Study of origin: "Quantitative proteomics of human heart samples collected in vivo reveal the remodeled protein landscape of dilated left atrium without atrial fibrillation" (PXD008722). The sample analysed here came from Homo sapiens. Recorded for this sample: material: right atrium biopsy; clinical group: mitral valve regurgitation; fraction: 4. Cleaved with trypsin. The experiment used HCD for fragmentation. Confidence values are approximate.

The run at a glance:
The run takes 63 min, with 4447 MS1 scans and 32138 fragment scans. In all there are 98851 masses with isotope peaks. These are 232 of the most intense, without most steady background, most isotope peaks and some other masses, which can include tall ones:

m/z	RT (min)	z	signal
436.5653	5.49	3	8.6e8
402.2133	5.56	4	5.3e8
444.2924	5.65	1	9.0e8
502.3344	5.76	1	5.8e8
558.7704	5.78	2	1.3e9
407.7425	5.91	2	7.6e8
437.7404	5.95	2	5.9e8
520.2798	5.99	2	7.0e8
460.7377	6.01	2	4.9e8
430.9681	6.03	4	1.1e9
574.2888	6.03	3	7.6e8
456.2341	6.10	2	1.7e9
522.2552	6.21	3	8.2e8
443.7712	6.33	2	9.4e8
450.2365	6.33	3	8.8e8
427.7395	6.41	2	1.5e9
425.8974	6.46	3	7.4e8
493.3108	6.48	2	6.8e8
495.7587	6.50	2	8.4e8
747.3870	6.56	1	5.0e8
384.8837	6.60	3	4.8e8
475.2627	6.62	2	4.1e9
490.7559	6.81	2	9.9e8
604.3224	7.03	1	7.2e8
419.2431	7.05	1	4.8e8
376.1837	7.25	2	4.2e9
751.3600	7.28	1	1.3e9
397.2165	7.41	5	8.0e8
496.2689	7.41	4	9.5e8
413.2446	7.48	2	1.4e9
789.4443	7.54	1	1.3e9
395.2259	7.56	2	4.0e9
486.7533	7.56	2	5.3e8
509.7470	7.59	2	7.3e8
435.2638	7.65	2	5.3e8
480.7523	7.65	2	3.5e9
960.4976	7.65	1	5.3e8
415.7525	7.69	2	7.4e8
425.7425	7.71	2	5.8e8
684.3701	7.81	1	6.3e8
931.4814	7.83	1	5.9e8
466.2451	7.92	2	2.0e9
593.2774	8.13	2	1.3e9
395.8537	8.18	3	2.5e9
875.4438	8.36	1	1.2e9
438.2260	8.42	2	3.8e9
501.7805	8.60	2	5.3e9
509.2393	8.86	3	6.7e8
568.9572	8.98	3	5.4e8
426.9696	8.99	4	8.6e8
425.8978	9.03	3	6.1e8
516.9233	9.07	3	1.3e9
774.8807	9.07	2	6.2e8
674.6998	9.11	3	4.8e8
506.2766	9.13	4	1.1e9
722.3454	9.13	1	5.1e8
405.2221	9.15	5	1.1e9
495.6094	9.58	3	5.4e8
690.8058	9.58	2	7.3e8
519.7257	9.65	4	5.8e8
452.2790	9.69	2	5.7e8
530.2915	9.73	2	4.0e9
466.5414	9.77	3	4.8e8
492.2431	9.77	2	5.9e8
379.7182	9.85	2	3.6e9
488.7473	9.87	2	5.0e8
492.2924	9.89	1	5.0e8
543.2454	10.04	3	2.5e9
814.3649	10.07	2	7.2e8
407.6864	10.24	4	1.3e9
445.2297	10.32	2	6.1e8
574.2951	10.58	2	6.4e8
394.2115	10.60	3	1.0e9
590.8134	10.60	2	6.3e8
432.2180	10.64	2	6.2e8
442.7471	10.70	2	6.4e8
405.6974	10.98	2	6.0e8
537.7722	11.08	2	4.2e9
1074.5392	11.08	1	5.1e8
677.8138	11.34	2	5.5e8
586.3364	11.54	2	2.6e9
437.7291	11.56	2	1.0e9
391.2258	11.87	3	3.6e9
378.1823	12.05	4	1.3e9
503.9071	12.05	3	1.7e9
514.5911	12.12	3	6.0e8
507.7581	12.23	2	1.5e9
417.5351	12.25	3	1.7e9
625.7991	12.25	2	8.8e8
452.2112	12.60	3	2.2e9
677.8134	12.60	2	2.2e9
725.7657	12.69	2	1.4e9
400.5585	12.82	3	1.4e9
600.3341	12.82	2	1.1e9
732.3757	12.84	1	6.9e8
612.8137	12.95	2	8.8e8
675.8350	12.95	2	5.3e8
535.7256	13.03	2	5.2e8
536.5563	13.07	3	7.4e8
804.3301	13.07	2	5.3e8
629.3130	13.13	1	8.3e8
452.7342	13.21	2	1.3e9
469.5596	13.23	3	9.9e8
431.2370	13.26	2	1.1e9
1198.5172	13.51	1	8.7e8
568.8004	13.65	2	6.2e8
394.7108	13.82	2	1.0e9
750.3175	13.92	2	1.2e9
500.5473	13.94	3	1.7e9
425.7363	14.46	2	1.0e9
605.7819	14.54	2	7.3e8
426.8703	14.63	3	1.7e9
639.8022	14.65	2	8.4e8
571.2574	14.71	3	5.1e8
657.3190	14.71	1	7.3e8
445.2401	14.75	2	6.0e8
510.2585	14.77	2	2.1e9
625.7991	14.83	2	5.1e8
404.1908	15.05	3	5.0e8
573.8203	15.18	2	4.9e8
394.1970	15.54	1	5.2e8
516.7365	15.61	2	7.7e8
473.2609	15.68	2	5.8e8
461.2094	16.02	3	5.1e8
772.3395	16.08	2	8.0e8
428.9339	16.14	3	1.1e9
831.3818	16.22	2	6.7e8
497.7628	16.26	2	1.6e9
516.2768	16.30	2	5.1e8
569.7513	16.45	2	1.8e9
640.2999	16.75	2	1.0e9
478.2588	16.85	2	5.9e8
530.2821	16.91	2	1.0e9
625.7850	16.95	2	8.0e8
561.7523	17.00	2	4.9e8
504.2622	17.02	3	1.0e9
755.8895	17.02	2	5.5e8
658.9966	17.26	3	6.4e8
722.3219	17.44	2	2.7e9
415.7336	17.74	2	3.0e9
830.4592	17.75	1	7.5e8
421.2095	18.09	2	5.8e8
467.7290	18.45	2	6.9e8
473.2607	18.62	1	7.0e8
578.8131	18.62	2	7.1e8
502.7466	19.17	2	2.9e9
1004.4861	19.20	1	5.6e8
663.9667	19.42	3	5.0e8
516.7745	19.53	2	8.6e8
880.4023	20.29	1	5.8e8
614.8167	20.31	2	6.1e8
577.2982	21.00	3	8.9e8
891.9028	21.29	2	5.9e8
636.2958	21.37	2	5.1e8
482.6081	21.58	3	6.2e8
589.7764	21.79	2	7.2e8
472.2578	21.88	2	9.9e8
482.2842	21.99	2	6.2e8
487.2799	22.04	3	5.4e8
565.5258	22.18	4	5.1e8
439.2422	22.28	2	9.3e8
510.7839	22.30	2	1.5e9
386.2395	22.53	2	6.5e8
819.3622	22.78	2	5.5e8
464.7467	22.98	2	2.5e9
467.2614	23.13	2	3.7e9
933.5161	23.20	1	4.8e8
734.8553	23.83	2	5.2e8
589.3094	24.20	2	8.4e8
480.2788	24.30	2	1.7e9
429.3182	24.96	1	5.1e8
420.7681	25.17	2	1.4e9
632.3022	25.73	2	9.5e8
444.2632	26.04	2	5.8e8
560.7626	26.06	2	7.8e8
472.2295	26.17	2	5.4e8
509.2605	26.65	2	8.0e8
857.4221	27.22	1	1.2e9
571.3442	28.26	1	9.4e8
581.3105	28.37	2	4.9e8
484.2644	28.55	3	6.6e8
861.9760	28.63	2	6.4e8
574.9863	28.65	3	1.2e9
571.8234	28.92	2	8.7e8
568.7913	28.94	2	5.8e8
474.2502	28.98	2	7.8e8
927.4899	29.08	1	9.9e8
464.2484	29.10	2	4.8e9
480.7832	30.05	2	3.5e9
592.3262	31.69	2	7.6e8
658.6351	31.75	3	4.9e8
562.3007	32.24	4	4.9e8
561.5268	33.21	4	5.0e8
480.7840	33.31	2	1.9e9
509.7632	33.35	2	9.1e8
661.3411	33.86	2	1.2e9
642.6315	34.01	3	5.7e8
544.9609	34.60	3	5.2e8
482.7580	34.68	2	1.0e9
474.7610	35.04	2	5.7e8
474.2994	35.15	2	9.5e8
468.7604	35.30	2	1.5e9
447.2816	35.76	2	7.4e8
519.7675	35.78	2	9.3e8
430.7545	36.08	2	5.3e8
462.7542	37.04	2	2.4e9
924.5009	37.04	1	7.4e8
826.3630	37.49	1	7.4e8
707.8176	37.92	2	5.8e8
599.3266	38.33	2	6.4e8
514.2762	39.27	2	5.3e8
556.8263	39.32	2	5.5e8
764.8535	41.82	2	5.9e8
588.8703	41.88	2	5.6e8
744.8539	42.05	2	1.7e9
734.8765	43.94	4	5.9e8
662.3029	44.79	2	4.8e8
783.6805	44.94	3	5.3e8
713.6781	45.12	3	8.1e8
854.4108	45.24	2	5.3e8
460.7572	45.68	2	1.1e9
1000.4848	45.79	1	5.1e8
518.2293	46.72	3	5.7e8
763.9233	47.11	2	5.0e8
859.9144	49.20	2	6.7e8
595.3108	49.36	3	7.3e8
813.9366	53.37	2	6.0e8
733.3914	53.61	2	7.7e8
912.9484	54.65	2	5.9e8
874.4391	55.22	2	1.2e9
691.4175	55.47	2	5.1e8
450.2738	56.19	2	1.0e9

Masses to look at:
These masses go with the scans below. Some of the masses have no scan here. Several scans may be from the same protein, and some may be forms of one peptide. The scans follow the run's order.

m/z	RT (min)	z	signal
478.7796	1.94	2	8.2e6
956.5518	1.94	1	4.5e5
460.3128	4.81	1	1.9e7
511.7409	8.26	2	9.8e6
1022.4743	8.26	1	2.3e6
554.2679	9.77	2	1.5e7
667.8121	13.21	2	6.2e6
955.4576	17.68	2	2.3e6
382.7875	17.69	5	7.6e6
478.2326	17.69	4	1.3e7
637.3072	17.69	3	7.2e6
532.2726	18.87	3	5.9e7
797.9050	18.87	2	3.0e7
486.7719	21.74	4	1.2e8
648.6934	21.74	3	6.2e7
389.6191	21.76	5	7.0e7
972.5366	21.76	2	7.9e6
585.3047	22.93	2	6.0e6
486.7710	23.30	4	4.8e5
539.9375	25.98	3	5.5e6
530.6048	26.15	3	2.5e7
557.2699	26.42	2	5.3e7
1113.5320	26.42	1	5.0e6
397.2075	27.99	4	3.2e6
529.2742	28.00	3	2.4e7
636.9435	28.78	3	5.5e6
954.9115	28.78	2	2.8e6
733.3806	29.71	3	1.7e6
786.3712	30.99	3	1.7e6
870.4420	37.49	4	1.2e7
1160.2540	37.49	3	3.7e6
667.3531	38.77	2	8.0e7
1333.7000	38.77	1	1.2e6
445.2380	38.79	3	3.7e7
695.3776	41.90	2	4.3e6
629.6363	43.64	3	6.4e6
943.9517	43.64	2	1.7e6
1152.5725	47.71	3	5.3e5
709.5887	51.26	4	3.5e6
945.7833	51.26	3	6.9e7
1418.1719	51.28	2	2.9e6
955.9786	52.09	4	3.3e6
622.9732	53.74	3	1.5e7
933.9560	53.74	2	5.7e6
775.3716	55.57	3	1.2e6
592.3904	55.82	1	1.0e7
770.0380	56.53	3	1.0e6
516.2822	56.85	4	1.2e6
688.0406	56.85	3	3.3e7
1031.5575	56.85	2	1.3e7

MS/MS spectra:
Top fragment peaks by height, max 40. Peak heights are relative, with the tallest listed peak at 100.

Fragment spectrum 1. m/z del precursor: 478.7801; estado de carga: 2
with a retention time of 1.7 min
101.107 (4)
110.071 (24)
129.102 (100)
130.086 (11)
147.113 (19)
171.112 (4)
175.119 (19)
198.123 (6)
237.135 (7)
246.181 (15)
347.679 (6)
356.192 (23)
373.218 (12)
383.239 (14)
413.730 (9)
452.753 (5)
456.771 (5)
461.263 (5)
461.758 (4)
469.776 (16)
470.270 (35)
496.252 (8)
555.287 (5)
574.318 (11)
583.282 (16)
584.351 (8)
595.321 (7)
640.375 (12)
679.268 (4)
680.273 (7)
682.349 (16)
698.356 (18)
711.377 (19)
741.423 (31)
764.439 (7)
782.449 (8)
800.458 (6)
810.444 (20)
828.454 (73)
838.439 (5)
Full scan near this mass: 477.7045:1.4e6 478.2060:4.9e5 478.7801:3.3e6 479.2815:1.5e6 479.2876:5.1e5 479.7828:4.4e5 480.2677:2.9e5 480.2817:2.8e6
Marked peaks:
147.11	y1+
246.18	y2+
383.24	y3+
640.38	y6+
741.42	y7+
828.45	y8+
574.32	b6+
711.38	b7+
356.19	b7++
810.44	b8+
129.10	y1-H2O+
130.09	y1-NH3+
198.12	b2-H2O+
347.68	b7-NH3++
101.11	a1+
782.45	a8+
469.78	precursor-H2O++
470.27	precursor-NH3++
237.14	internal HV
110.07	imm H
Top hit: KSTGSIHVK
Certainty: 99%

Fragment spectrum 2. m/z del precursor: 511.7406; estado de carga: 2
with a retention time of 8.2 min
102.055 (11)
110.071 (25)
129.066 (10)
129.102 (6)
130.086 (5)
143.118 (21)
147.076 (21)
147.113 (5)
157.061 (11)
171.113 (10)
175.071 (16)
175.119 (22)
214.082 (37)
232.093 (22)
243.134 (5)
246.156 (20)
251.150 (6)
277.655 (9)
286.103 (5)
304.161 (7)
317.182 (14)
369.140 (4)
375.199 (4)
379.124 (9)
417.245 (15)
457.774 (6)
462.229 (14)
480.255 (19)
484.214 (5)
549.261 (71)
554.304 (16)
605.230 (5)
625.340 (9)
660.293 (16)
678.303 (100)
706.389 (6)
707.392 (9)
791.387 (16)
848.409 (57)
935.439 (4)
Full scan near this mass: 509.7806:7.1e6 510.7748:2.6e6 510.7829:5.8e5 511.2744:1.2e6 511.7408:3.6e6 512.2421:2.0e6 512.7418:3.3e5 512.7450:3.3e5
Marked peaks:
175.12	y1+
246.16	y2+
375.20	y3+
462.23	y4+
549.26	y5+
678.30	y6+
791.39	y7+
848.41	y8+
935.44	y9+
175.07	b2+
232.09	b3+
660.29	y6-H2O+
157.06	b2-H2O+
214.08	b3-H2O+
147.08	a2+
143.12	internal GL-CO
171.11	internal GL
243.13	internal LE
102.06	imm E
Top hit: SSGLESSEAR
Certainty: 99%

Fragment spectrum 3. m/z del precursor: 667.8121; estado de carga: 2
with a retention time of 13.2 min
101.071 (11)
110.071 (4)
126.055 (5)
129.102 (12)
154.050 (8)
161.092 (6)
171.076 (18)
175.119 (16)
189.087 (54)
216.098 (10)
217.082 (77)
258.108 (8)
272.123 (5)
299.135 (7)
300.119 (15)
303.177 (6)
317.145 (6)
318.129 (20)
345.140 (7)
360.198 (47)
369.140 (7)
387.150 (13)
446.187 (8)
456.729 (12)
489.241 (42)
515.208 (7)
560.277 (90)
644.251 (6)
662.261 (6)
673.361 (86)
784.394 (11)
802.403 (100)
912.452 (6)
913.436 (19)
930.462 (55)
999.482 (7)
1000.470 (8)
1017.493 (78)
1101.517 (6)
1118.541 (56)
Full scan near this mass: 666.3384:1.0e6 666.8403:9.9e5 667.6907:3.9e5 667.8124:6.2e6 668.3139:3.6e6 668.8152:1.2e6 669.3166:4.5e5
Marked peaks:
175.12	y1+
303.18	y2+
360.20	y3+
489.24	y4+
560.28	y5+
673.36	y6+
802.40	y7+
930.46	y8+
1017.49	y9+
1118.54	y10+
217.08	b2+
318.13	b3+
662.26	b6+
784.39	y7-H2O+
912.45	y8-H2O+
913.44	y8-NH3+
456.73	y8-H2O++
999.48	y9-H2O+
1000.47	y9-NH3+
1101.52	y10-NH3+
300.12	b3-H2O+
387.15	b4-H2O+
515.21	b5-H2O+
644.25	b6-H2O+
189.09	a2+
216.10	internal SQ
258.11	internal QE
299.14	internal TSQ-H2O
317.15	internal TSQ
345.14	internal SQE
446.19	internal ETSQ
101.07	imm Q
Top hit: SETSQELAEGQR
Certainty: 99%

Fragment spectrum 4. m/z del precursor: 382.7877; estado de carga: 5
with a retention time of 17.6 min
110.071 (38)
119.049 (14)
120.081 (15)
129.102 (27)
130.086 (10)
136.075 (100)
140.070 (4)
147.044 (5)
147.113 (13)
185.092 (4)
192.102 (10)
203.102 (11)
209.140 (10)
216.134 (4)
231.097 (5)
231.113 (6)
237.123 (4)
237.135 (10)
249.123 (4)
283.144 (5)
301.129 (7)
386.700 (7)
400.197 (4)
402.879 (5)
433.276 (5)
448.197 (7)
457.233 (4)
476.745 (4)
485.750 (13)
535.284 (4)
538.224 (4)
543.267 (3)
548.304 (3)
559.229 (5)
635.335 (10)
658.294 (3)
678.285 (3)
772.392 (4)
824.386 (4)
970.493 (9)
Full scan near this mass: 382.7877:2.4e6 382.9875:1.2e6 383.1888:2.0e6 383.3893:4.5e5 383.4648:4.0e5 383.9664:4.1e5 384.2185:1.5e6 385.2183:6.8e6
Marked peaks:
147.11	y1+
433.28	y4+
548.30	y5+
635.34	y6+
772.39	y7+
386.70	y7++
970.49	y9+
485.75	y9++
535.28	y10++
402.88	y11+++
457.23	y12+++
129.10	y1-H2O+
130.09	y1-NH3+
476.75	y9-H2O++
237.12	a2+
203.10	internal TE-CO
209.14	internal HV-CO
216.13	internal SK
231.10	internal TE
237.14	internal HV
301.13	internal YH
400.20	internal YHV
448.20	internal FYH
538.22	internal PTHSD
110.07	imm H
120.08	imm F
136.08	imm Y
Top hit: YTEFYHVPTHSDASKK
Certainty: 99%

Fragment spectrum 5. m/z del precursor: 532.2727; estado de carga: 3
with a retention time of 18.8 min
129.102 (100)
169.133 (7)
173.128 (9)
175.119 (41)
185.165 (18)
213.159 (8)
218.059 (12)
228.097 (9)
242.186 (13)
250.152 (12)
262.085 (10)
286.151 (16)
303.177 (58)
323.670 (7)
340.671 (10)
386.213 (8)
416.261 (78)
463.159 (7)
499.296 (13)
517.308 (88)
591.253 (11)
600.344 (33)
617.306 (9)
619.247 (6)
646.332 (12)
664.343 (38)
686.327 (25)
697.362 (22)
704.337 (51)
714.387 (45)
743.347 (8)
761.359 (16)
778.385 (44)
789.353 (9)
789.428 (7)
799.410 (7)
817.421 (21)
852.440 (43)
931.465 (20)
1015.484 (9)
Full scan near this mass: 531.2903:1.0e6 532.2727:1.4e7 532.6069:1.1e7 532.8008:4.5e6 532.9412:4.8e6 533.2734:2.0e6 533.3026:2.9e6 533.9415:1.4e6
Marked peaks:
175.12	y1+
303.18	y2+
416.26	y3+
517.31	y4+
664.34	y5+
778.39	y6+
242.19	b2+
617.31	b6+
704.34	b7+
817.42	b8+
931.47	b9+
286.15	y2-NH3+
499.30	y4-H2O+
250.15	y4-H2O++
600.34	y5-CH4SO+
646.33	y5-H2O+
323.67	y5-H2O++
714.39	y6-CH4SO+
761.36	y6-NH3+
686.33	b7-H2O+
799.41	b8-H2O+
789.43	a8+
218.06	internal GC[+57.0215]
262.09	internal C[+57.0215]T
Top hit: IKGC[+57.0215]TGSLNM[+15.9949]TLQR
Certainty: 95%

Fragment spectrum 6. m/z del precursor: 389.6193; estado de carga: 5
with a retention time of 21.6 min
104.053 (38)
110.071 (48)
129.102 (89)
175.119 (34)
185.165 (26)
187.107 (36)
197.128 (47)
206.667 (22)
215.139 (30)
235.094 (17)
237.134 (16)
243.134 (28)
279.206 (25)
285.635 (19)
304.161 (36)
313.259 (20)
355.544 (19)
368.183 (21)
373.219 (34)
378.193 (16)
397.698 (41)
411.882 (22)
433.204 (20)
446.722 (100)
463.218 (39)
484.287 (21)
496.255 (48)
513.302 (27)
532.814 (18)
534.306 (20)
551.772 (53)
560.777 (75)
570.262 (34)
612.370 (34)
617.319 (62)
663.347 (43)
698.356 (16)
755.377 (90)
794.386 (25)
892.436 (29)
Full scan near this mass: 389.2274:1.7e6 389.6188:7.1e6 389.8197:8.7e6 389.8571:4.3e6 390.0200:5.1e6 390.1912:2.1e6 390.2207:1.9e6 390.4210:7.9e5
Marked peaks:
175.12	y1+
304.16	y2+
433.20	y3+
570.26	y4+
285.64	y4++
698.36	y5+
755.38	y6+
378.19	y6++
892.44	y7+
446.72	y7++
496.26	y8++
560.78	y9++
617.32	y10++
411.88	y10+++
612.37	b6+
551.77	y9-H2O++
215.14	internal IE-CO
237.13	internal VH
243.13	internal IE
110.07	imm H
Top hit: VKVLGDVIEVHGKHEER
Certainty: 99%

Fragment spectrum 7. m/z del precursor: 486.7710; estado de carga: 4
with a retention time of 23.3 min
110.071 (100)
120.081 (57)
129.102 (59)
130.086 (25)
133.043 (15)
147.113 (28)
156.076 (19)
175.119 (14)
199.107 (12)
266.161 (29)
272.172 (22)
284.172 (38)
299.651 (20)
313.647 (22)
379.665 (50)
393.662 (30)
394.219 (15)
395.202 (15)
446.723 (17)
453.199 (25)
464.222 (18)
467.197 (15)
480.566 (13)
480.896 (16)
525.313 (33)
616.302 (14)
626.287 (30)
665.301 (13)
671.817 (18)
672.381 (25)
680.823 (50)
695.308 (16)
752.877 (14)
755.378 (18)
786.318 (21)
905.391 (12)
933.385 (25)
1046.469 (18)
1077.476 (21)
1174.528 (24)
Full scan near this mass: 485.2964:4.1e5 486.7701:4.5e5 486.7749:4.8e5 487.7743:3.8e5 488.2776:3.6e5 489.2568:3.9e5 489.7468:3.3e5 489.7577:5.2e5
Same neutral mass as scan 6, in a different charge state, but 2 min later. The peaks in common include scan 6's y1+, y6+ and y7++.
Marked peaks:
175.12	y1+
755.38	y6+
446.72	y7++
752.88	y13++
110.07	imm H
Top hit: VKVLGDVIEVHGKHEER
Certainty: 90%

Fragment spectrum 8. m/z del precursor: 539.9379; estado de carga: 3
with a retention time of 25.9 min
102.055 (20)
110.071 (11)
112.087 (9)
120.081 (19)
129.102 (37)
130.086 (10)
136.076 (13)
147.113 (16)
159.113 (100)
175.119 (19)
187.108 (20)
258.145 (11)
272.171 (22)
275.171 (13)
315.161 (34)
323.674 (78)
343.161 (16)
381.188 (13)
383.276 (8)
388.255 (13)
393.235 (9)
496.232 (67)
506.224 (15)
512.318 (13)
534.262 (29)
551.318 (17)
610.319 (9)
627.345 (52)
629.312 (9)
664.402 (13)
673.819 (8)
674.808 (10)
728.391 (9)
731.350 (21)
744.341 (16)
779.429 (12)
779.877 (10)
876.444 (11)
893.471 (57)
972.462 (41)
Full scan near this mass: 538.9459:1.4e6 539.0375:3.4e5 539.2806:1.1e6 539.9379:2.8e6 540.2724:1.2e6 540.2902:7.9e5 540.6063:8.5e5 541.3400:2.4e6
Marked peaks:
175.12	y1+
272.17	y2+
323.67	y4++
381.19	y5++
496.23	y7++
674.81	y10++
731.35	y11++
383.28	b3+
512.32	b4+
627.35	b5+
728.39	b6+
972.46	b8+
673.82	b10++
629.31	y4-NH3+
315.16	y4-NH3++
744.34	y5-NH3+
610.32	b5-NH3+
534.26	precursor-NH3+++
102.06	imm E
112.09	imm R-NH3
Top hit: RLIEDTEDW[+31.9898]RPR
Certainty: 90%

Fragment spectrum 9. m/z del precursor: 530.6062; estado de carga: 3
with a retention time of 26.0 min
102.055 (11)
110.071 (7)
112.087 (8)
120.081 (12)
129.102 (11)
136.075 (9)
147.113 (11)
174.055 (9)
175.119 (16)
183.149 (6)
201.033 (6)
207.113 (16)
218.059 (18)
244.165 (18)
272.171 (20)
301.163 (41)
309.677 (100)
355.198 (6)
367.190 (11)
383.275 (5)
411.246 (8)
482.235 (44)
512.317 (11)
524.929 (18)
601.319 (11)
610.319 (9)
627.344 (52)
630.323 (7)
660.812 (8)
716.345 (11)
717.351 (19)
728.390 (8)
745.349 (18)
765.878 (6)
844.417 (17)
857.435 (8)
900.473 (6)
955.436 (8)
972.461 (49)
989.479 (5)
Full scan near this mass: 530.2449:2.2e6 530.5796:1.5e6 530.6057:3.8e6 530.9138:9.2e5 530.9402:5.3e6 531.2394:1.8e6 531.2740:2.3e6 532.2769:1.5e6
Relative to scan 8, this peptide measures about 28.00 Da lighter. Shared peaks include scan 8's b3+, b4+, b5+, b6+, b8+, y1+ and y2+. Shifted by that mass, divided by the ion's charge: scan 8's y4++ to 309.68, y5++ to 367.19, y7++ to 482.24, y10++ to 660.81, y11++ to 717.35.
Marked peaks:
175.12	y1+
272.17	y2+
309.68	y4++
367.19	y5++
482.24	y7++
660.81	y10++
717.35	y11++
383.28	b3+
512.32	b4+
627.34	b5+
728.39	b6+
857.44	b7+
972.46	b8+
411.25	y3-NH3+
601.32	y4-NH3+
301.16	y4-NH3++
716.35	y5-NH3+
610.32	b5-NH3+
955.44	b8-NH3+
524.93	precursor-NH3+++
102.06	imm E
112.09	imm R-NH3
Top hit: RLIEDTEDW[+3.9949]RPR
Certainty: 90%

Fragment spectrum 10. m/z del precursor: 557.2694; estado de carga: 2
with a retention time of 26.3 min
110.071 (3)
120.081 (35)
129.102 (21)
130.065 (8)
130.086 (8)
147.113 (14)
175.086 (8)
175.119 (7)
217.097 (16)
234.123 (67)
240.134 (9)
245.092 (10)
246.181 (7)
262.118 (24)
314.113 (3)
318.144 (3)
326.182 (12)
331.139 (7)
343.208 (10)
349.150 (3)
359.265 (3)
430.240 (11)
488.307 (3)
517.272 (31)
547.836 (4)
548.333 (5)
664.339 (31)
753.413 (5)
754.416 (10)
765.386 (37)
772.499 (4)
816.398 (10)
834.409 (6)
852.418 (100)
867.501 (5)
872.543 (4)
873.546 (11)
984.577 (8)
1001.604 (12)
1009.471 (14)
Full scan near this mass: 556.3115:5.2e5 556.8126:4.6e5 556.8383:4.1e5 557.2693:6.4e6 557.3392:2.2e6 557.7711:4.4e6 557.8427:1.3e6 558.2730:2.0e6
Marked peaks:
175.12	y1+
343.21	y3+
430.24	y4+
517.27	y5+
664.34	y6+
765.39	y7+
852.42	y8+
262.12	b2+
349.15	b3+
326.18	y3-NH3+
834.41	y8-H2O+
245.09	b2-NH3+
331.14	b3-H2O+
234.12	a2+
120.08	imm F
Top hit: NFSTFSSPAR
Certainty: 99%

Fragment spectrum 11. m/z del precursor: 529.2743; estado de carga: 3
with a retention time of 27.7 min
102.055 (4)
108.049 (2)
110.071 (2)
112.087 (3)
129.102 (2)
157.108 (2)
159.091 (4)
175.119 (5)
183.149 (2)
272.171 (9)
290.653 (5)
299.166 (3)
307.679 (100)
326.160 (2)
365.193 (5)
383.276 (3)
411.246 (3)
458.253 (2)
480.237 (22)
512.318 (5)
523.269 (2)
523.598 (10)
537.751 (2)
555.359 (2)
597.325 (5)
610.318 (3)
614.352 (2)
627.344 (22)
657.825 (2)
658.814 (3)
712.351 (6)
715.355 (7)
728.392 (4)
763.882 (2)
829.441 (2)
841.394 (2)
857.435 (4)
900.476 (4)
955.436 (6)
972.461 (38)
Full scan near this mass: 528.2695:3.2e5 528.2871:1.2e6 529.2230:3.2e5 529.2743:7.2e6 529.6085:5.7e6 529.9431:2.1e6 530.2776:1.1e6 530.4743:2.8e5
Against scan 9, the neutral mass is about 4.00 Da lighter. Recurring here: that scan's b3+, b4+, b5+, b6+, b7+, b8+, y1+ and y2+. Moved by the same mass, divided by the ion's charge: that scan's y4++ to 307.68, y5++ to 365.19, y7++ to 480.24, y10++ to 658.81, y11++ to 715.36.
Marked peaks:
175.12	y1+
272.17	y2+
614.35	y4+
307.68	y4++
365.19	y5++
480.24	y7++
537.75	y8++
658.81	y10++
715.36	y11++
383.28	b3+
512.32	b4+
627.34	b5+
728.39	b6+
857.44	b7+
972.46	b8+
657.83	b10++
157.11	y1-H2O+
411.25	y3-NH3+
597.33	y4-NH3+
299.17	y4-NH3++
712.35	y5-NH3+
841.39	y6-NH3+
610.32	b5-NH3+
955.44	b8-NH3+
829.44	a7+
523.27	precursor-H2O+++
523.60	precursor-NH3+++
102.06	imm E
112.09	imm R-NH3
159.09	imm W
Top hit: RLIEDTEDWRPR
Certainty: 99%

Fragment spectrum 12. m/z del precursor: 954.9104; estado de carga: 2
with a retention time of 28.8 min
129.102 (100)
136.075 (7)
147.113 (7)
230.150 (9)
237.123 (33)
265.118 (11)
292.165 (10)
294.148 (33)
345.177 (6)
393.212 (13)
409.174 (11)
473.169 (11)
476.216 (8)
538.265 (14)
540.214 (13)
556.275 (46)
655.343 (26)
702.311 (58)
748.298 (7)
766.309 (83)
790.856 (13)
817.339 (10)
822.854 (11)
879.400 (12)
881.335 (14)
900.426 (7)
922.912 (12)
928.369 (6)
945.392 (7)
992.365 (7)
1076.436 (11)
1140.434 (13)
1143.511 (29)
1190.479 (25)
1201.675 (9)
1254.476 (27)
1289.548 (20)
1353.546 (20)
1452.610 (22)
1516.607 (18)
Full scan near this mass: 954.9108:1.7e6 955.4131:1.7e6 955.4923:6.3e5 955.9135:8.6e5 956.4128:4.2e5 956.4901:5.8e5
Marked peaks:
147.11	y1+
294.15	y2+
409.17	y3+
540.21	y4+
766.31	y6+
881.34	y7+
1140.43	y9+
1254.48	y10+
1353.55	y11+
1516.61	y12+
822.85	y13++
265.12	b2+
393.21	b3+
556.28	b4+
655.34	b5+
900.43	b7+
1143.51	b9+
129.10	y1-H2O+
230.15	y2-CH4SO+
345.18	y3-CH4SO+
476.22	y4-CH4SO+
702.31	y6-CH4SO+
748.30	y6-H2O+
817.34	y7-CH4SO+
945.39	y8-CH4SO+
992.37	y8-NH3+
1076.44	y9-CH4SO+
1190.48	y10-CH4SO+
1289.55	y11-CH4SO+
1452.61	y12-CH4SO+
790.86	y13-CH4SO++
538.27	b4-H2O+
237.12	a2+
922.91	precursor-CH4SO++
292.17	internal YK
473.17	internal DPEM
136.08	imm Y
Top hit: TYKYVNMQDPEMDM[+15.9949]K
Certainty: 99%

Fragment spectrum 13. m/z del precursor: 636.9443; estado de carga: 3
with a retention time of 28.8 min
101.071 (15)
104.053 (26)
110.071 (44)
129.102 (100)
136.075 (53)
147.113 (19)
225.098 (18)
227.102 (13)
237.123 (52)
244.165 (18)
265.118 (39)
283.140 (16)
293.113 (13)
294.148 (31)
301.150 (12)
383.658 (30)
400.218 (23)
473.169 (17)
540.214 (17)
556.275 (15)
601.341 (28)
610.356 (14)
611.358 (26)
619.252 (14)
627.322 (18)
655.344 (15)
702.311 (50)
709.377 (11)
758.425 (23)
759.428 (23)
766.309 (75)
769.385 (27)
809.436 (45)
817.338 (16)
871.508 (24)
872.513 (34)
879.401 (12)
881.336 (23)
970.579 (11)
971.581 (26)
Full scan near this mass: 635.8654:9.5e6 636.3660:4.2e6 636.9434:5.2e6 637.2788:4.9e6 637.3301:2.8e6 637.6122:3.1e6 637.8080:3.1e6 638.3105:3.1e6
The same neutral mass as scan 12, at another charge and at about the same time. Recurring here: scan 12's b2+, b4+, b5+, y1+, y2+, y4+, y6+ and y7+.
Marked peaks:
147.11	y1+
294.15	y2+
540.21	y4+
766.31	y6+
383.66	y6++
881.34	y7+
265.12	b2+
556.28	b4+
655.34	b5+
769.39	b6+
129.10	y1-H2O+
702.31	y6-CH4SO+
817.34	y7-CH4SO+
237.12	a2+
473.17	internal DPEM
101.07	imm Q
104.05	imm M
136.08	imm Y
Top hit: TYKYVNMQDPEMDM[+15.9949]K
Certainty: 95%

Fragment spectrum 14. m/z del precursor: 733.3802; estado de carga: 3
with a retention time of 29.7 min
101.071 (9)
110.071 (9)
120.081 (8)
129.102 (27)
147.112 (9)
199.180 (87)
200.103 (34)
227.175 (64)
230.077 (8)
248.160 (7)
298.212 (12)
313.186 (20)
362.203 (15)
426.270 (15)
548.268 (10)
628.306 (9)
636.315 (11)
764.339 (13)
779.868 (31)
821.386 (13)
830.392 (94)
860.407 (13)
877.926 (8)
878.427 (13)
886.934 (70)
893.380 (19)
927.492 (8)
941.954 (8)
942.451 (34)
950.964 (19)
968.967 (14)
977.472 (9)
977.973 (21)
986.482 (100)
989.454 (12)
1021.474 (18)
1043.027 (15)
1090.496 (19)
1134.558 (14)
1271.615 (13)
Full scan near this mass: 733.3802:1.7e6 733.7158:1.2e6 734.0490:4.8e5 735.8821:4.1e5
Marked peaks:
147.11	y1+
248.16	y2+
362.20	y3+
548.27	y5+
764.34	y7+
893.38	y8+
1021.47	y9+
1134.56	y10+
1271.62	y11+
636.32	y11++
779.87	y14++
830.39	y15++
886.93	y16++
950.96	y17++
986.48	y18++
1043.03	y19++
227.18	b2+
298.21	b3+
426.27	b4+
129.10	y1-H2O+
821.39	y15-H2O++
877.93	y16-H2O++
878.43	y16-NH3++
941.95	y17-H2O++
942.45	y17-NH3++
977.47	y18-H2O++
977.97	y18-NH3++
199.18	a2+
200.10	internal AQ
230.08	internal DN
313.19	internal LAQ
101.07	imm Q
110.07	imm H
Top hit: ILAQITGTEHLKESEADNTK
Certainty: 99%

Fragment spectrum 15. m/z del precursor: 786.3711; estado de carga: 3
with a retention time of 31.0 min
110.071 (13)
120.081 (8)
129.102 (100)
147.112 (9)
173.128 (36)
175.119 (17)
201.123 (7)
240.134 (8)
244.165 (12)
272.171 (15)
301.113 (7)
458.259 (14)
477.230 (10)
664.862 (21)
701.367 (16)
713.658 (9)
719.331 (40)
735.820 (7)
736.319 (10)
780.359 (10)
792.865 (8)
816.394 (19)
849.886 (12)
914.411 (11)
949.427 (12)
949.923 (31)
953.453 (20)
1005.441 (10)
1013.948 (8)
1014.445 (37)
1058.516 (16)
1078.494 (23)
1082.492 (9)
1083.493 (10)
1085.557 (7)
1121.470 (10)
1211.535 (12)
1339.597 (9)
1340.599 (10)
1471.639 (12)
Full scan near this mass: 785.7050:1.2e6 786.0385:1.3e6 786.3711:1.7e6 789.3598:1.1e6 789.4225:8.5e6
Marked peaks:
175.12	y1+
701.37	y6+
816.39	y7+
953.45	y8+
477.23	y8++
1082.49	y9+
1211.54	y10+
1339.60	y11+
735.82	y12++
849.89	y14++
914.41	y15++
949.92	y16++
1014.45	y17++
1078.49	y18++
719.33	y18+++
201.12	b2+
458.26	b4+
949.43	b16++
1005.44	y17-H2O++
173.13	a2+
780.36	precursor-NH3+++
110.07	imm H
736.32	y12++ isotope
1083.49	y9+ isotope
1340.60	y11+ isotope
Top hit: SLKEAEN[+0.9840]LMQEEHDNQANVR via the M+1 peak
Certainty: 55%
Next best: SLKEAENLMQEEHDNQANVR via the M+2 peak, 20%; SLKEAENLMQ[+0.9840]EEHDNQANVR via the M+1 peak, 15%
The 1 Da shift has two readings: isotope or deamidation.

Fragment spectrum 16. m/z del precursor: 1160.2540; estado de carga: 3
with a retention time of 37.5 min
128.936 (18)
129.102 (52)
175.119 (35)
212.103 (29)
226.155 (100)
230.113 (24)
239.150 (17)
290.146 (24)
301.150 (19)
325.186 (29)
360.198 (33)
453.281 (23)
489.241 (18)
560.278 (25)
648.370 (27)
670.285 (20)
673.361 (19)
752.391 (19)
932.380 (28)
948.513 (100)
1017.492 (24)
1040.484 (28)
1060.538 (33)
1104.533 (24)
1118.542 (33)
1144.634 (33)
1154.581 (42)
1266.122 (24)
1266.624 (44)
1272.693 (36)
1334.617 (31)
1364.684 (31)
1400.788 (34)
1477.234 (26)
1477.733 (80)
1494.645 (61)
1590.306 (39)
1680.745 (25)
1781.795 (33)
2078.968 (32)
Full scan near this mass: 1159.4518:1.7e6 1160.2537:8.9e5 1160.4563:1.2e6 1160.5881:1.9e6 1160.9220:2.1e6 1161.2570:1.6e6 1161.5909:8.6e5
Relative to scan 3, the neutral mass is about 2144.13 Da heavier. Recurring here: scan 3's y1+, y3+, y4+, y5+, y6+, y9+ and y10+.
Marked peaks:
175.12	y1+
360.20	y3+
489.24	y4+
560.28	y5+
673.36	y6+
1017.49	y9+
1118.54	y10+
1334.62	y12+
1494.65	y13+
1680.75	y15+
1781.80	y16+
2078.97	y19+
1266.12	y23++
1477.23	y27++
230.11	b3+
301.15	b4+
752.39	b8+
948.51	b10+
1144.63	b12+
1272.69	b13+
1400.79	b14+
212.10	b3-H2O+
1266.62	b25-NH3++
1154.58	precursor-NH3+++
226.16	internal PK
325.19	internal PVQ
453.28	internal PVQK
648.37	internal PKPEPV
1477.73	y27++ isotope
Top hit: ASAAPKPEPVPVQKPTVTSVC[+57.0215]SETSQELAEGQR
Certainty: 99%

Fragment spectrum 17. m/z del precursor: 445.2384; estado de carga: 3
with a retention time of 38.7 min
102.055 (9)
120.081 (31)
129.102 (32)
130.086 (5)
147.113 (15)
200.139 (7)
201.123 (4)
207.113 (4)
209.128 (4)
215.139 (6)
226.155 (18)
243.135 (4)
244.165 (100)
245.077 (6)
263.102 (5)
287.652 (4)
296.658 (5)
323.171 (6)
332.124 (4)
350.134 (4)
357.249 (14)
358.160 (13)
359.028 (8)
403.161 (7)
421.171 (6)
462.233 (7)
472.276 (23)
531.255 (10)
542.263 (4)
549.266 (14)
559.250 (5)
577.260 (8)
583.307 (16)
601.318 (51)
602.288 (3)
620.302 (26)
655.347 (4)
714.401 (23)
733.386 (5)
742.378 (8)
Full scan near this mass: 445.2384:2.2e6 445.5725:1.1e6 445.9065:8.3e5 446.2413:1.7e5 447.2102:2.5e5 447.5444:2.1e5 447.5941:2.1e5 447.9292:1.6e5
Marked peaks:
147.11	y1+
244.17	y2+
357.25	y3+
472.28	y4+
601.32	y5+
714.40	y6+
200.14	b2+
462.23	b4+
549.27	b5+
620.30	b6+
733.39	b7+
129.10	y1-H2O+
130.09	y1-NH3+
226.16	y2-H2O+
583.31	y5-H2O+
531.26	b5-H2O+
602.29	b6-H2O+
215.14	internal LE-CO
243.14	internal LE
245.08	internal ED
263.10	internal FD
332.12	internal FDS-H2O
350.13	internal FDS
358.16	internal LED
421.17	internal FDSA
102.06	imm E
120.08	imm F
Top hit: AKFDSALEDLPK
Certainty: 99%

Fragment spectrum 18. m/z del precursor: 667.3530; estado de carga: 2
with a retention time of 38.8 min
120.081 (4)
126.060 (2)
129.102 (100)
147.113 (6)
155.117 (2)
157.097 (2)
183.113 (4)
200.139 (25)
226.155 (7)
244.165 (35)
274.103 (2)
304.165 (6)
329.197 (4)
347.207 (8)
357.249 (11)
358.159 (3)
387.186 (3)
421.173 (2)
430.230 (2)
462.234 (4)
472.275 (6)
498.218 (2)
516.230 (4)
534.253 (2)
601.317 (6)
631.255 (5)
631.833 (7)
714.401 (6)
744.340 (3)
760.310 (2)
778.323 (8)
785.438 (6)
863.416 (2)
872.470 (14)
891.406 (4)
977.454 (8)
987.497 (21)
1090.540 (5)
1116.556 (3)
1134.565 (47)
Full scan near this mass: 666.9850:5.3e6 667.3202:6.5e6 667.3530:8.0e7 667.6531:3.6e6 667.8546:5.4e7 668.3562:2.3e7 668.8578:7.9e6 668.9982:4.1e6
The same neutral mass as scan 17, in a different charge state and at about the same time. Shared peaks include that scan's b2+, b4+, y1+, y2+, y3+, y4+, y5+ and y6+.
Marked peaks:
147.11	y1+
244.17	y2+
357.25	y3+
472.28	y4+
601.32	y5+
714.40	y6+
785.44	y7+
872.47	y8+
987.50	y9+
1134.57	y10+
631.83	y11++
200.14	b2+
347.21	b3+
462.23	b4+
977.45	b9+
1090.54	b10+
129.10	y1-H2O+
226.16	y2-H2O+
1116.56	y10-H2O+
183.11	b2-NH3+
329.20	b3-H2O+
274.10	internal DSA
358.16	internal LED
387.19	internal DSAL
421.17	internal FDSA
120.08	imm F
Top hit: AKFDSALEDLPK
Certainty: 99%

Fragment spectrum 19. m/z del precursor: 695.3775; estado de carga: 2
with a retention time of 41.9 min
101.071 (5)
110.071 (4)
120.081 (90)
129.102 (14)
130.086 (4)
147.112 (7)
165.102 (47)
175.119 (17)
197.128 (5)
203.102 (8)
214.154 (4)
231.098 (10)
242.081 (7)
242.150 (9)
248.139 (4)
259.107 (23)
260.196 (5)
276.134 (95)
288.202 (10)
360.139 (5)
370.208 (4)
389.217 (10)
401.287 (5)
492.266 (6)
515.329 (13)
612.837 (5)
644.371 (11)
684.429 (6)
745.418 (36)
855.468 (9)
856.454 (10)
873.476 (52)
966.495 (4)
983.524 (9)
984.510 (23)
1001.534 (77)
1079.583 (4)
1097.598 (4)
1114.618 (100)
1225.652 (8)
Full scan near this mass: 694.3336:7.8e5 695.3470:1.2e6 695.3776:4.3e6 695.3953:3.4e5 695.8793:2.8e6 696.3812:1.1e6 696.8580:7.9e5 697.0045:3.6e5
Marked peaks:
175.12	y1+
288.20	y2+
401.29	y3+
515.33	y4+
644.37	y5+
745.42	y6+
873.48	y7+
1001.53	y8+
1114.62	y9+
276.13	b2+
389.22	b3+
855.47	y7-H2O+
856.45	y7-NH3+
983.52	y8-H2O+
984.51	y8-NH3+
492.27	y8-H2O++
1097.60	y9-NH3+
1225.65	y10-NH3+
612.84	y10-H2O++
259.11	b2-NH3+
248.14	a2+
203.10	internal TE-CO
214.15	internal QI-CO
231.10	internal TE
242.15	internal QI
370.21	internal QIQ
101.07	imm Q
120.08	imm F
Top hit: FQIQQTENIIR
Certainty: 99%

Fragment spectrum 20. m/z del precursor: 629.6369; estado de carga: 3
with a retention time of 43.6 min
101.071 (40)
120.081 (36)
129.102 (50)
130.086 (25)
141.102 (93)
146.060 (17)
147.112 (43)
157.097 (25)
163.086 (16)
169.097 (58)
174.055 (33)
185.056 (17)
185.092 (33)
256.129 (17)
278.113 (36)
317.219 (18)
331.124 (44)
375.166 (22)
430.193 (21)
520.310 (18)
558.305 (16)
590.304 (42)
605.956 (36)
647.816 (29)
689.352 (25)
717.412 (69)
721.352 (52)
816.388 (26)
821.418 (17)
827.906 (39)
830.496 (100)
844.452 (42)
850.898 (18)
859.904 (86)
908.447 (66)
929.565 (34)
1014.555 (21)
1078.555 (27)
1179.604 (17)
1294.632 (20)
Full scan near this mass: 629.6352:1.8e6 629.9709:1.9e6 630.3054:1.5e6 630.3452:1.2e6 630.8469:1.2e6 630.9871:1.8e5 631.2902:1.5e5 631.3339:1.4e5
Marked peaks:
147.11	y1+
821.42	y6+
908.45	y7+
1078.56	y9+
1179.60	y10+
590.30	y10++
1294.63	y11+
647.82	y11++
721.35	y12++
816.39	y13++
859.90	y14++
605.96	y15+++
169.10	b2+
256.13	b3+
129.10	y1-H2O+
130.09	y1-NH3+
844.45	y7-CH4SO+
1014.56	y9-CH4SO+
558.31	y10-CH4SO++
689.35	y12-CH4SO++
827.91	y14-CH4SO++
850.90	y14-H2O++
141.10	a2+
157.10	internal PS-CO
185.09	internal PS
278.11	internal SW[+3.9949]
375.17	internal PSW[+3.9949]
120.08	imm F
Top hit: APSW[+3.9949]FDTGLSEM[+15.9949]RLEK
Certainty: 90%

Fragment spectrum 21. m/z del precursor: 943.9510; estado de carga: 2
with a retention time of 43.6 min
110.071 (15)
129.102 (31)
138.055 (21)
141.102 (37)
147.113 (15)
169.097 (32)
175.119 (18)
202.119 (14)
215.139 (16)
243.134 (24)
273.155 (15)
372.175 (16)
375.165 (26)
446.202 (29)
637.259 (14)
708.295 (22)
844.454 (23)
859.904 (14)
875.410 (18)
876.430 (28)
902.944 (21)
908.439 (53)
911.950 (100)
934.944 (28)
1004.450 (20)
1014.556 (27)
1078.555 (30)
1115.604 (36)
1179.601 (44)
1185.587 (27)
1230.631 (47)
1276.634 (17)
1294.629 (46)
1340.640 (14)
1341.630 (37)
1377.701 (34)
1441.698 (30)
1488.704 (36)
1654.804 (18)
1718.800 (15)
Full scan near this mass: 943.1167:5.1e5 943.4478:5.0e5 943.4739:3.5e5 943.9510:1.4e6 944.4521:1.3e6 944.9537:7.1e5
Marked peaks:
147.11	y1+
1078.56	y9+
1179.60	y10+
1294.63	y11+
1441.70	y12+
1718.80	y14+
859.90	y14++
169.10	b2+
446.20	b4+
708.30	b6+
129.10	y1-H2O+
844.45	y7-CH4SO+
1014.56	y9-CH4SO+
1115.60	y10-CH4SO+
1230.63	y11-CH4SO+
1377.70	y12-CH4SO+
1654.80	y14-CH4SO+
141.10	a2+
911.95	precursor-CH4SO++
934.94	precursor-H2O++
375.17	internal PSW[+3.9949]
637.26	internal PSW[+3.9949]FD
Top hit: APSW[+3.9949]FDTGLSEM[+15.9949]RLEK
Certainty: 40%

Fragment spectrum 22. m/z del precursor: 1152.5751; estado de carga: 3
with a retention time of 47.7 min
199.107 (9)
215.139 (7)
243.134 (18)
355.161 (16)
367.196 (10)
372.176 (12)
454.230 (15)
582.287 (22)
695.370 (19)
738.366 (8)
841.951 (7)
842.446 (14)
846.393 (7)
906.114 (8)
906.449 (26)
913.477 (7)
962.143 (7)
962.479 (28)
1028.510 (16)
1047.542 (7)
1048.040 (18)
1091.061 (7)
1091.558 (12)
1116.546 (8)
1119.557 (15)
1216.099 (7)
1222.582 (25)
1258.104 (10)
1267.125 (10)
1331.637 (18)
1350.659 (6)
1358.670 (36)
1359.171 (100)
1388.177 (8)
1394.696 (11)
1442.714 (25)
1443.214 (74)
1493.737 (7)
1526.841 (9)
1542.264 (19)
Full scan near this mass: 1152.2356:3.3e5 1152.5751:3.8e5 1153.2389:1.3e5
Marked peaks:
841.95	y15++
1047.54	y19++
1091.06	y20++
1216.10	y22++
1358.67	y25++
1442.71	y27++
243.13	b2+
372.18	b3+
738.37	b7+
1258.10	y23-NH3++
215.14	a2+
367.20	internal PTPA
454.23	internal PAPST
842.45	y15++ isotope
1048.04	y19++ isotope
1091.56	y20++ isotope
1359.17	y25++ isotope
1443.21	y27++ isotope
Top hit: LEEPTPAPSTSYSPQADSLRTPSTEAAHIMLR via the M+2 peak
Certainty: 85%

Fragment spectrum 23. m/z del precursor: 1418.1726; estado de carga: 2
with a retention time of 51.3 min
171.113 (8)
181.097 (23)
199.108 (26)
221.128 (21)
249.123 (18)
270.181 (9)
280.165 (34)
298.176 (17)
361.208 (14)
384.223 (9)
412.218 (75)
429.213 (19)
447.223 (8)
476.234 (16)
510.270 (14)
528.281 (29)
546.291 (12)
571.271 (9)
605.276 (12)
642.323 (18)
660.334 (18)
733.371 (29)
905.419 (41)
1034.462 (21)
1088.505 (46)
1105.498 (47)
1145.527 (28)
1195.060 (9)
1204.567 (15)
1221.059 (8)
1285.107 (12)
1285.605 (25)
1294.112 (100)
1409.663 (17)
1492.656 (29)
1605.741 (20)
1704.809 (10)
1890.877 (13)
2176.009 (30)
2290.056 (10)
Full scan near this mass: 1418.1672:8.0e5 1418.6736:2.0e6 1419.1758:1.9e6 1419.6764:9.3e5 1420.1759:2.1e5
Marked peaks:
361.21	y3+
476.23	y4+
605.28	y5+
733.37	y6+
905.42	y8+
1034.46	y9+
1105.50	y10+
1204.57	y11+
1492.66	y13+
1605.74	y14+
1704.81	y15+
1890.88	y17+
2176.01	y20+
1088.51	y20++
2290.06	y21+
1145.53	y21++
1195.06	y22++
1294.11	y24++
249.12	b2+
447.22	b4+
546.29	b5+
660.33	b6+
1285.11	y24-H2O++
1285.61	y24-NH3++
429.21	b4-H2O+
528.28	b5-H2O+
642.32	b6-H2O+
221.13	a2+
1409.66	precursor-NH3++
171.11	internal VA
181.10	internal PT-H2O
199.11	internal PT
280.17	internal PTV-H2O
298.18	internal PTV
412.22	internal PTVN
571.27	internal PSTGEV
Top hit: TFPTVNPSTGEVIC[+57.0215]QVAEGDKEDVDK
Certainty: 99%

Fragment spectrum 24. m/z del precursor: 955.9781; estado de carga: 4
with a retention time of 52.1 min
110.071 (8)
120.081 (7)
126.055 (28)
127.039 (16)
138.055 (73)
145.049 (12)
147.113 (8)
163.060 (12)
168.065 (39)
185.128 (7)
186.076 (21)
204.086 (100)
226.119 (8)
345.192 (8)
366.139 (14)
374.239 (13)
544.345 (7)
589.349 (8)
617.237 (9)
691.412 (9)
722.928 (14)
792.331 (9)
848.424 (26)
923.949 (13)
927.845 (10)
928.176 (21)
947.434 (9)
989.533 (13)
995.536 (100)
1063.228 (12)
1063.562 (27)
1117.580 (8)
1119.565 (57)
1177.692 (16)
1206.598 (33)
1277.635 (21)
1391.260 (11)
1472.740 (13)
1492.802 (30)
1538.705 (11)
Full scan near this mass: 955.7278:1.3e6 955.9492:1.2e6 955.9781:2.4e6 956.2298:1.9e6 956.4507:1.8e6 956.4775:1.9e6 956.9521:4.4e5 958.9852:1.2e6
Marked peaks: none
Top hit: not identified

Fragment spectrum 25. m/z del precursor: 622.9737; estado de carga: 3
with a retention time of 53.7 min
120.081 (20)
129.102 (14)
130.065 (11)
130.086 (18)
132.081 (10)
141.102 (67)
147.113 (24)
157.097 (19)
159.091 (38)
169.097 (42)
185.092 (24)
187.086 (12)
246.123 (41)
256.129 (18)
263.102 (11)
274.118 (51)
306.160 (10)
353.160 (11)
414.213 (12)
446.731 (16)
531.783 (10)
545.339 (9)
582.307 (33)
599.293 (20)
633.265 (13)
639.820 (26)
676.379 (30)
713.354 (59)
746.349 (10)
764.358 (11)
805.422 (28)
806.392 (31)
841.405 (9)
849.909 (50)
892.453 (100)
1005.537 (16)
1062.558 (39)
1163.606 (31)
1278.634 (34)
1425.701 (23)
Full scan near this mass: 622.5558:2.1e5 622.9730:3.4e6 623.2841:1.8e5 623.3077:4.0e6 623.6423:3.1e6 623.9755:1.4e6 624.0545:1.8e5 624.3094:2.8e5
Against scan 20, the neutral mass is about 19.99 Da lighter. Recurring here: scan 20's b2+, b3+ and y1+. Shifted by that mass, divided by the ion's charge: scan 20's y13++ to 806.39, y14++ to 849.91, y15+++ to 599.29.
Marked peaks:
147.11	y1+
545.34	y4+
676.38	y5+
805.42	y6+
892.45	y7+
446.73	y7++
1005.54	y8+
1062.56	y9+
531.78	y9++
1163.61	y10+
582.31	y10++
1278.63	y11+
639.82	y11++
1425.70	y12+
713.35	y12++
806.39	y13++
849.91	y14++
599.29	y15+++
169.10	b2+
256.13	b3+
129.10	y1-H2O+
130.09	y1-NH3+
141.10	a2+
157.10	internal PS-CO
185.09	internal PS
246.12	internal SW-CO
263.10	internal FD
274.12	internal SW
633.27	internal PSWFD
120.08	imm F
159.09	imm W
Top hit: APSWFDTGLSEMRLEK
Certainty: 99%

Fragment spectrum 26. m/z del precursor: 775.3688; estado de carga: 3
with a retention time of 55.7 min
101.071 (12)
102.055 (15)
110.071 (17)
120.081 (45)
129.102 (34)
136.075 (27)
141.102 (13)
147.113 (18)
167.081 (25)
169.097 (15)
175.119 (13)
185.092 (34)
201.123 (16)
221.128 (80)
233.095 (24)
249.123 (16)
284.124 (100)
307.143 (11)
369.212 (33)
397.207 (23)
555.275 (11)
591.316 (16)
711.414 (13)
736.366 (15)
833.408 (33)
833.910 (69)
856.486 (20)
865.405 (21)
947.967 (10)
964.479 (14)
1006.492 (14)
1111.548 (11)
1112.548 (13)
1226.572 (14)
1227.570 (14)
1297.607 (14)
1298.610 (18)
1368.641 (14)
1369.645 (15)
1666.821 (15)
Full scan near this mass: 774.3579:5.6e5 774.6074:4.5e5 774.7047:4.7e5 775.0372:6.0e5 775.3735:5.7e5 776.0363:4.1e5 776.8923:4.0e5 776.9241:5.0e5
Marked peaks:
147.11	y1+
591.32	y5+
249.12	b2+
129.10	y1-H2O+
221.13	a2+
102.06	imm E
110.07	imm H
120.08	imm F
Top hit: TFSLANTHADDSAAM[+15.9949]AIAEMLK
Certainty: 60%

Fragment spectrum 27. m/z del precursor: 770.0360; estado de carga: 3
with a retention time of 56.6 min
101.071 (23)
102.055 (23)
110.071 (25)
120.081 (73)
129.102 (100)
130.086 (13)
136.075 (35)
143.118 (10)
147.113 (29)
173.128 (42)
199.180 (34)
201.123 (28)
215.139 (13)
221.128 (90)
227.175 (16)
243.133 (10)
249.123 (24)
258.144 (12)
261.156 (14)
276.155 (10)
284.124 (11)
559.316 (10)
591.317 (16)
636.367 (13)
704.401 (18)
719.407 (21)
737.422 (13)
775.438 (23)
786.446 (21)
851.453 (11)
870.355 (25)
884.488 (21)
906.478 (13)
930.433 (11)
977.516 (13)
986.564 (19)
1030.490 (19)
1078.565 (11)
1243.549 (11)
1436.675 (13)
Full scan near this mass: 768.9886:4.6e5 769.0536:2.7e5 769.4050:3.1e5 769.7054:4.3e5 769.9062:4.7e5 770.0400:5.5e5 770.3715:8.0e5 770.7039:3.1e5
Marked peaks:
147.11	y1+
591.32	y5+
704.40	y6+
775.44	y7+
906.48	y8+
977.52	y9+
1436.68	y14+
930.43	y18++
1030.49	y20++
249.12	b2+
129.10	y1-H2O+
130.09	y1-NH3+
221.13	a2+
173.13	internal SL-CO
201.12	internal SL
102.06	imm E
110.07	imm H
120.08	imm F
Top hit: TFSLANTHADDSAAMAIAEMLK
Certainty: 90%

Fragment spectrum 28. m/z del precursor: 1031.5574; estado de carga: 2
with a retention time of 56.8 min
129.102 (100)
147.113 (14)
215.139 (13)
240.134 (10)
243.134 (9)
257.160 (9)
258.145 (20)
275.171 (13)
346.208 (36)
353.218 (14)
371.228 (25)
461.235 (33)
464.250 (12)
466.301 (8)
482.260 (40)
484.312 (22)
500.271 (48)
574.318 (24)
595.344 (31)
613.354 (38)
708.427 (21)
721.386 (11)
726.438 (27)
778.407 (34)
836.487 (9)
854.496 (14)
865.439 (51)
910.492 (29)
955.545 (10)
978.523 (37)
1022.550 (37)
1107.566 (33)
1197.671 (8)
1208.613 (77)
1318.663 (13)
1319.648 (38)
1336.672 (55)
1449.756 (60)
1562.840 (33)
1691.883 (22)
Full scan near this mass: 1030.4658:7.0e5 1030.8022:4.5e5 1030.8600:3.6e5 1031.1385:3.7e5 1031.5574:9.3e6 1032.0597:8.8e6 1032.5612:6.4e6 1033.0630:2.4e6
Marked peaks:
147.11	y1+
275.17	y2+
346.21	y3+
461.24	y4+
574.32	y5+
721.39	y6+
778.41	y7+
865.44	y8+
978.52	y9+
1107.57	y10+
1208.61	y11+
1336.67	y12+
1449.76	y13+
1562.84	y14+
1691.88	y15+
910.49	y16++
243.13	b2+
371.23	b3+
500.27	b4+
613.35	b5+
726.44	b6+
854.50	b7+
955.55	b8+
1197.67	b10+
129.10	y1-H2O+
257.16	y2-H2O+
258.15	y2-NH3+
1318.66	y12-H2O+
1319.65	y12-NH3+
353.22	b3-H2O+
482.26	b4-H2O+
595.34	b5-H2O+
708.43	b6-H2O+
836.49	b7-H2O+
215.14	a2+
1022.55	precursor-H2O++
484.31	internal LKEL
Top hit: ELKELLQTELSGFLDAQK
Certainty: 99%

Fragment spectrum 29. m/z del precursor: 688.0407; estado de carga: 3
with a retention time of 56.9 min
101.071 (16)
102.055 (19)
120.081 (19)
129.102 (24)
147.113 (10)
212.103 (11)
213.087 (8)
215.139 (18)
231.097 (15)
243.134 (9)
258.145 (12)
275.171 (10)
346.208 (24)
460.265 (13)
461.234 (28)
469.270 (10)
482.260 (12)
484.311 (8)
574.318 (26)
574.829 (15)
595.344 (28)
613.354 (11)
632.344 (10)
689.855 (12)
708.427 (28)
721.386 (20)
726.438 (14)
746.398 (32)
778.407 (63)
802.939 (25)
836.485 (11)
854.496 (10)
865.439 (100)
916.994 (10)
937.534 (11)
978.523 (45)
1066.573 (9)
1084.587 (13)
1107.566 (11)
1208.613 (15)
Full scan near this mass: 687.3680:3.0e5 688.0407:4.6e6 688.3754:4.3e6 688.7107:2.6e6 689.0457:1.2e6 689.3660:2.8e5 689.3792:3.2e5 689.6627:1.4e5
The same neutral mass as scan 28, at another charge and at about the same time. The peaks in common include that scan's y4+, y5+, y6+, y7+, y8+, y9+, y10+ and y11+.
Marked peaks:
147.11	y1+
275.17	y2+
346.21	y3+
461.23	y4+
574.32	y5+
721.39	y6+
778.41	y7+
865.44	y8+
978.52	y9+
1107.57	y10+
1208.61	y11+
243.13	b2+
613.35	b5+
726.44	b6+
854.50	b7+
1084.59	b9+
129.10	y1-H2O+
258.15	y2-NH3+
482.26	b4-H2O+
595.34	b5-H2O+
708.43	b6-H2O+
836.49	b7-H2O+
937.53	b8-H2O+
469.27	b8-H2O++
1066.57	b9-H2O+
102.06	a1+
215.14	a2+
213.09	internal TE-H2O
231.10	internal TE
484.31	internal LKEL
101.07	imm Q
120.08	imm F
Top hit: ELKELLQTELSGFLDAQK
Certainty: 99%

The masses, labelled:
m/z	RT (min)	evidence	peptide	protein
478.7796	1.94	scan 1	KSTGSIHVK	PDLIM5
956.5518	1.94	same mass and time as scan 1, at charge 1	KSTGSIHVK	PDLIM5
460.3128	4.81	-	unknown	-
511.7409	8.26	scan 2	SSGLESSEAR	ARFGAP2
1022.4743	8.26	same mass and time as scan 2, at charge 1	SSGLESSEAR	ARFGAP2
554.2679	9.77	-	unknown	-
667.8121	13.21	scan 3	SETSQELAEGQR	PDLIM5 (or a close relative)
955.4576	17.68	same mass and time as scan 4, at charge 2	YTEFYHVPTHSDASKK	PDLIM5 (or a close relative)
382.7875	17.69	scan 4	YTEFYHVPTHSDASKK	PDLIM5 (or a close relative)
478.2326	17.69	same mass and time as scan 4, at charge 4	YTEFYHVPTHSDASKK	PDLIM5 (or a close relative)
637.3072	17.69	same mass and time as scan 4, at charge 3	YTEFYHVPTHSDASKK	PDLIM5 (or a close relative)
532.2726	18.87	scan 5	IKGC[+57.0215]TGSLNM[+15.9949]TLQR	PDLIM5 (or a close relative)
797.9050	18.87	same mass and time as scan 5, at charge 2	IKGC[+57.0215]TGSLNM[+15.9949]TLQR	PDLIM5 (or a close relative)
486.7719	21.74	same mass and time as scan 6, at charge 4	VKVLGDVIEVHGKHEER	CRYAB
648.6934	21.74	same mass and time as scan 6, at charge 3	VKVLGDVIEVHGKHEER	CRYAB
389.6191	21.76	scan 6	VKVLGDVIEVHGKHEER	CRYAB
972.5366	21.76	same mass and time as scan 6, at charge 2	VKVLGDVIEVHGKHEER	CRYAB
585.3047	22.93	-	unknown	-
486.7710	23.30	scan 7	VKVLGDVIEVHGKHEER	CRYAB
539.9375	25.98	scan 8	RLIEDTEDW[+31.9898]RPR	PDLIM5 (or a close relative)
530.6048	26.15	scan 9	RLIEDTEDW[+3.9949]RPR	PDLIM5 (or a close relative)
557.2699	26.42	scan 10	NFSTFSSPAR	PDLIM5
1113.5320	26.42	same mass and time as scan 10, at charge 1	NFSTFSSPAR	PDLIM5
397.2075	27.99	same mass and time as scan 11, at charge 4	RLIEDTEDWRPR	PDLIM5 (or a close relative)
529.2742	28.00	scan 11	RLIEDTEDWRPR	PDLIM5 (or a close relative)
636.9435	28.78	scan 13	TYKYVNMQDPEMDM[+15.9949]K	NDUFS8
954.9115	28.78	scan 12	TYKYVNMQDPEMDM[+15.9949]K	NDUFS8
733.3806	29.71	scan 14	ILAQITGTEHLKESEADNTK	PDLIM5 (or a close relative)
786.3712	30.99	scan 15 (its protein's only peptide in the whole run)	SLKEAEN[+0.9840]LMQEEHDNQANVR via the M+1 peak (uncertain)	IFIT1 (rests on one peptide)
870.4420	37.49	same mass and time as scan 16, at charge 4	ASAAPKPEPVPVQKPTVTSVC[+57.0215]SETSQELAEGQR	PDLIM5 (or a close relative)
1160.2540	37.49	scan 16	ASAAPKPEPVPVQKPTVTSVC[+57.0215]SETSQELAEGQR	PDLIM5 (or a close relative)
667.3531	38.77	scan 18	AKFDSALEDLPK	PDLIM5
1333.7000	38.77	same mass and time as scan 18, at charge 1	AKFDSALEDLPK	PDLIM5
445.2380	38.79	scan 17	AKFDSALEDLPK	PDLIM5
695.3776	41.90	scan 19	FQIQQTENIIR	SYNE1
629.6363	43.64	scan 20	APSW[+3.9949]FDTGLSEM[+15.9949]RLEK	CRYAB
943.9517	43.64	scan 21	APSW[+3.9949]FDTGLSEM[+15.9949]RLEK (only a guess)	CRYAB, if the peptide is right
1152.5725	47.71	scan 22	LEEPTPAPSTSYSPQADSLRTPSTEAAHIMLR via the M+2 peak	TJP1
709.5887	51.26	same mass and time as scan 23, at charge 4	TFPTVNPSTGEVIC[+57.0215]QVAEGDKEDVDK	ALDH2
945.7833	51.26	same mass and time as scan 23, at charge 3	TFPTVNPSTGEVIC[+57.0215]QVAEGDKEDVDK	ALDH2
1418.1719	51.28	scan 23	TFPTVNPSTGEVIC[+57.0215]QVAEGDKEDVDK	ALDH2
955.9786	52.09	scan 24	unknown	-
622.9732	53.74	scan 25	APSWFDTGLSEMRLEK	CRYAB
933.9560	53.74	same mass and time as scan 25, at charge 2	APSWFDTGLSEMRLEK	CRYAB
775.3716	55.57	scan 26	TFSLANTHADDSAAM[+15.9949]AIAEMLK (uncertain)	LMOD2, if the peptide is right
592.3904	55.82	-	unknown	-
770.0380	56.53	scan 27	TFSLANTHADDSAAMAIAEMLK	LMOD2
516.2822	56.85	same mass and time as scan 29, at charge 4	ELKELLQTELSGFLDAQK	S100A1
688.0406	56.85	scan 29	ELKELLQTELSGFLDAQK	S100A1
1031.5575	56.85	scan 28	ELKELLQTELSGFLDAQK	S100A1

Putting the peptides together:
- Scans 1, 3, 4, 5, 8, 9, 10, 11, 14, 16, 17 and 18: 9 peptides of Isoform 6 of PDZ and LIM domain protein 5 (PDLIM5, Q96HC4-6). These scans cover residues 70-116, 144-171, 182-201, 203-214, 261-270 and 325-333 of its 625 residues. 6 of the peptides could also come from a close relative.
- Scans 6, 7, 20 and 25: 2 peptides of Alpha-crystallin B chain (CRYAB, P02511). These scans cover residues 57-72 and 91-107 of its 175 residues. Scan 21 may belong here too.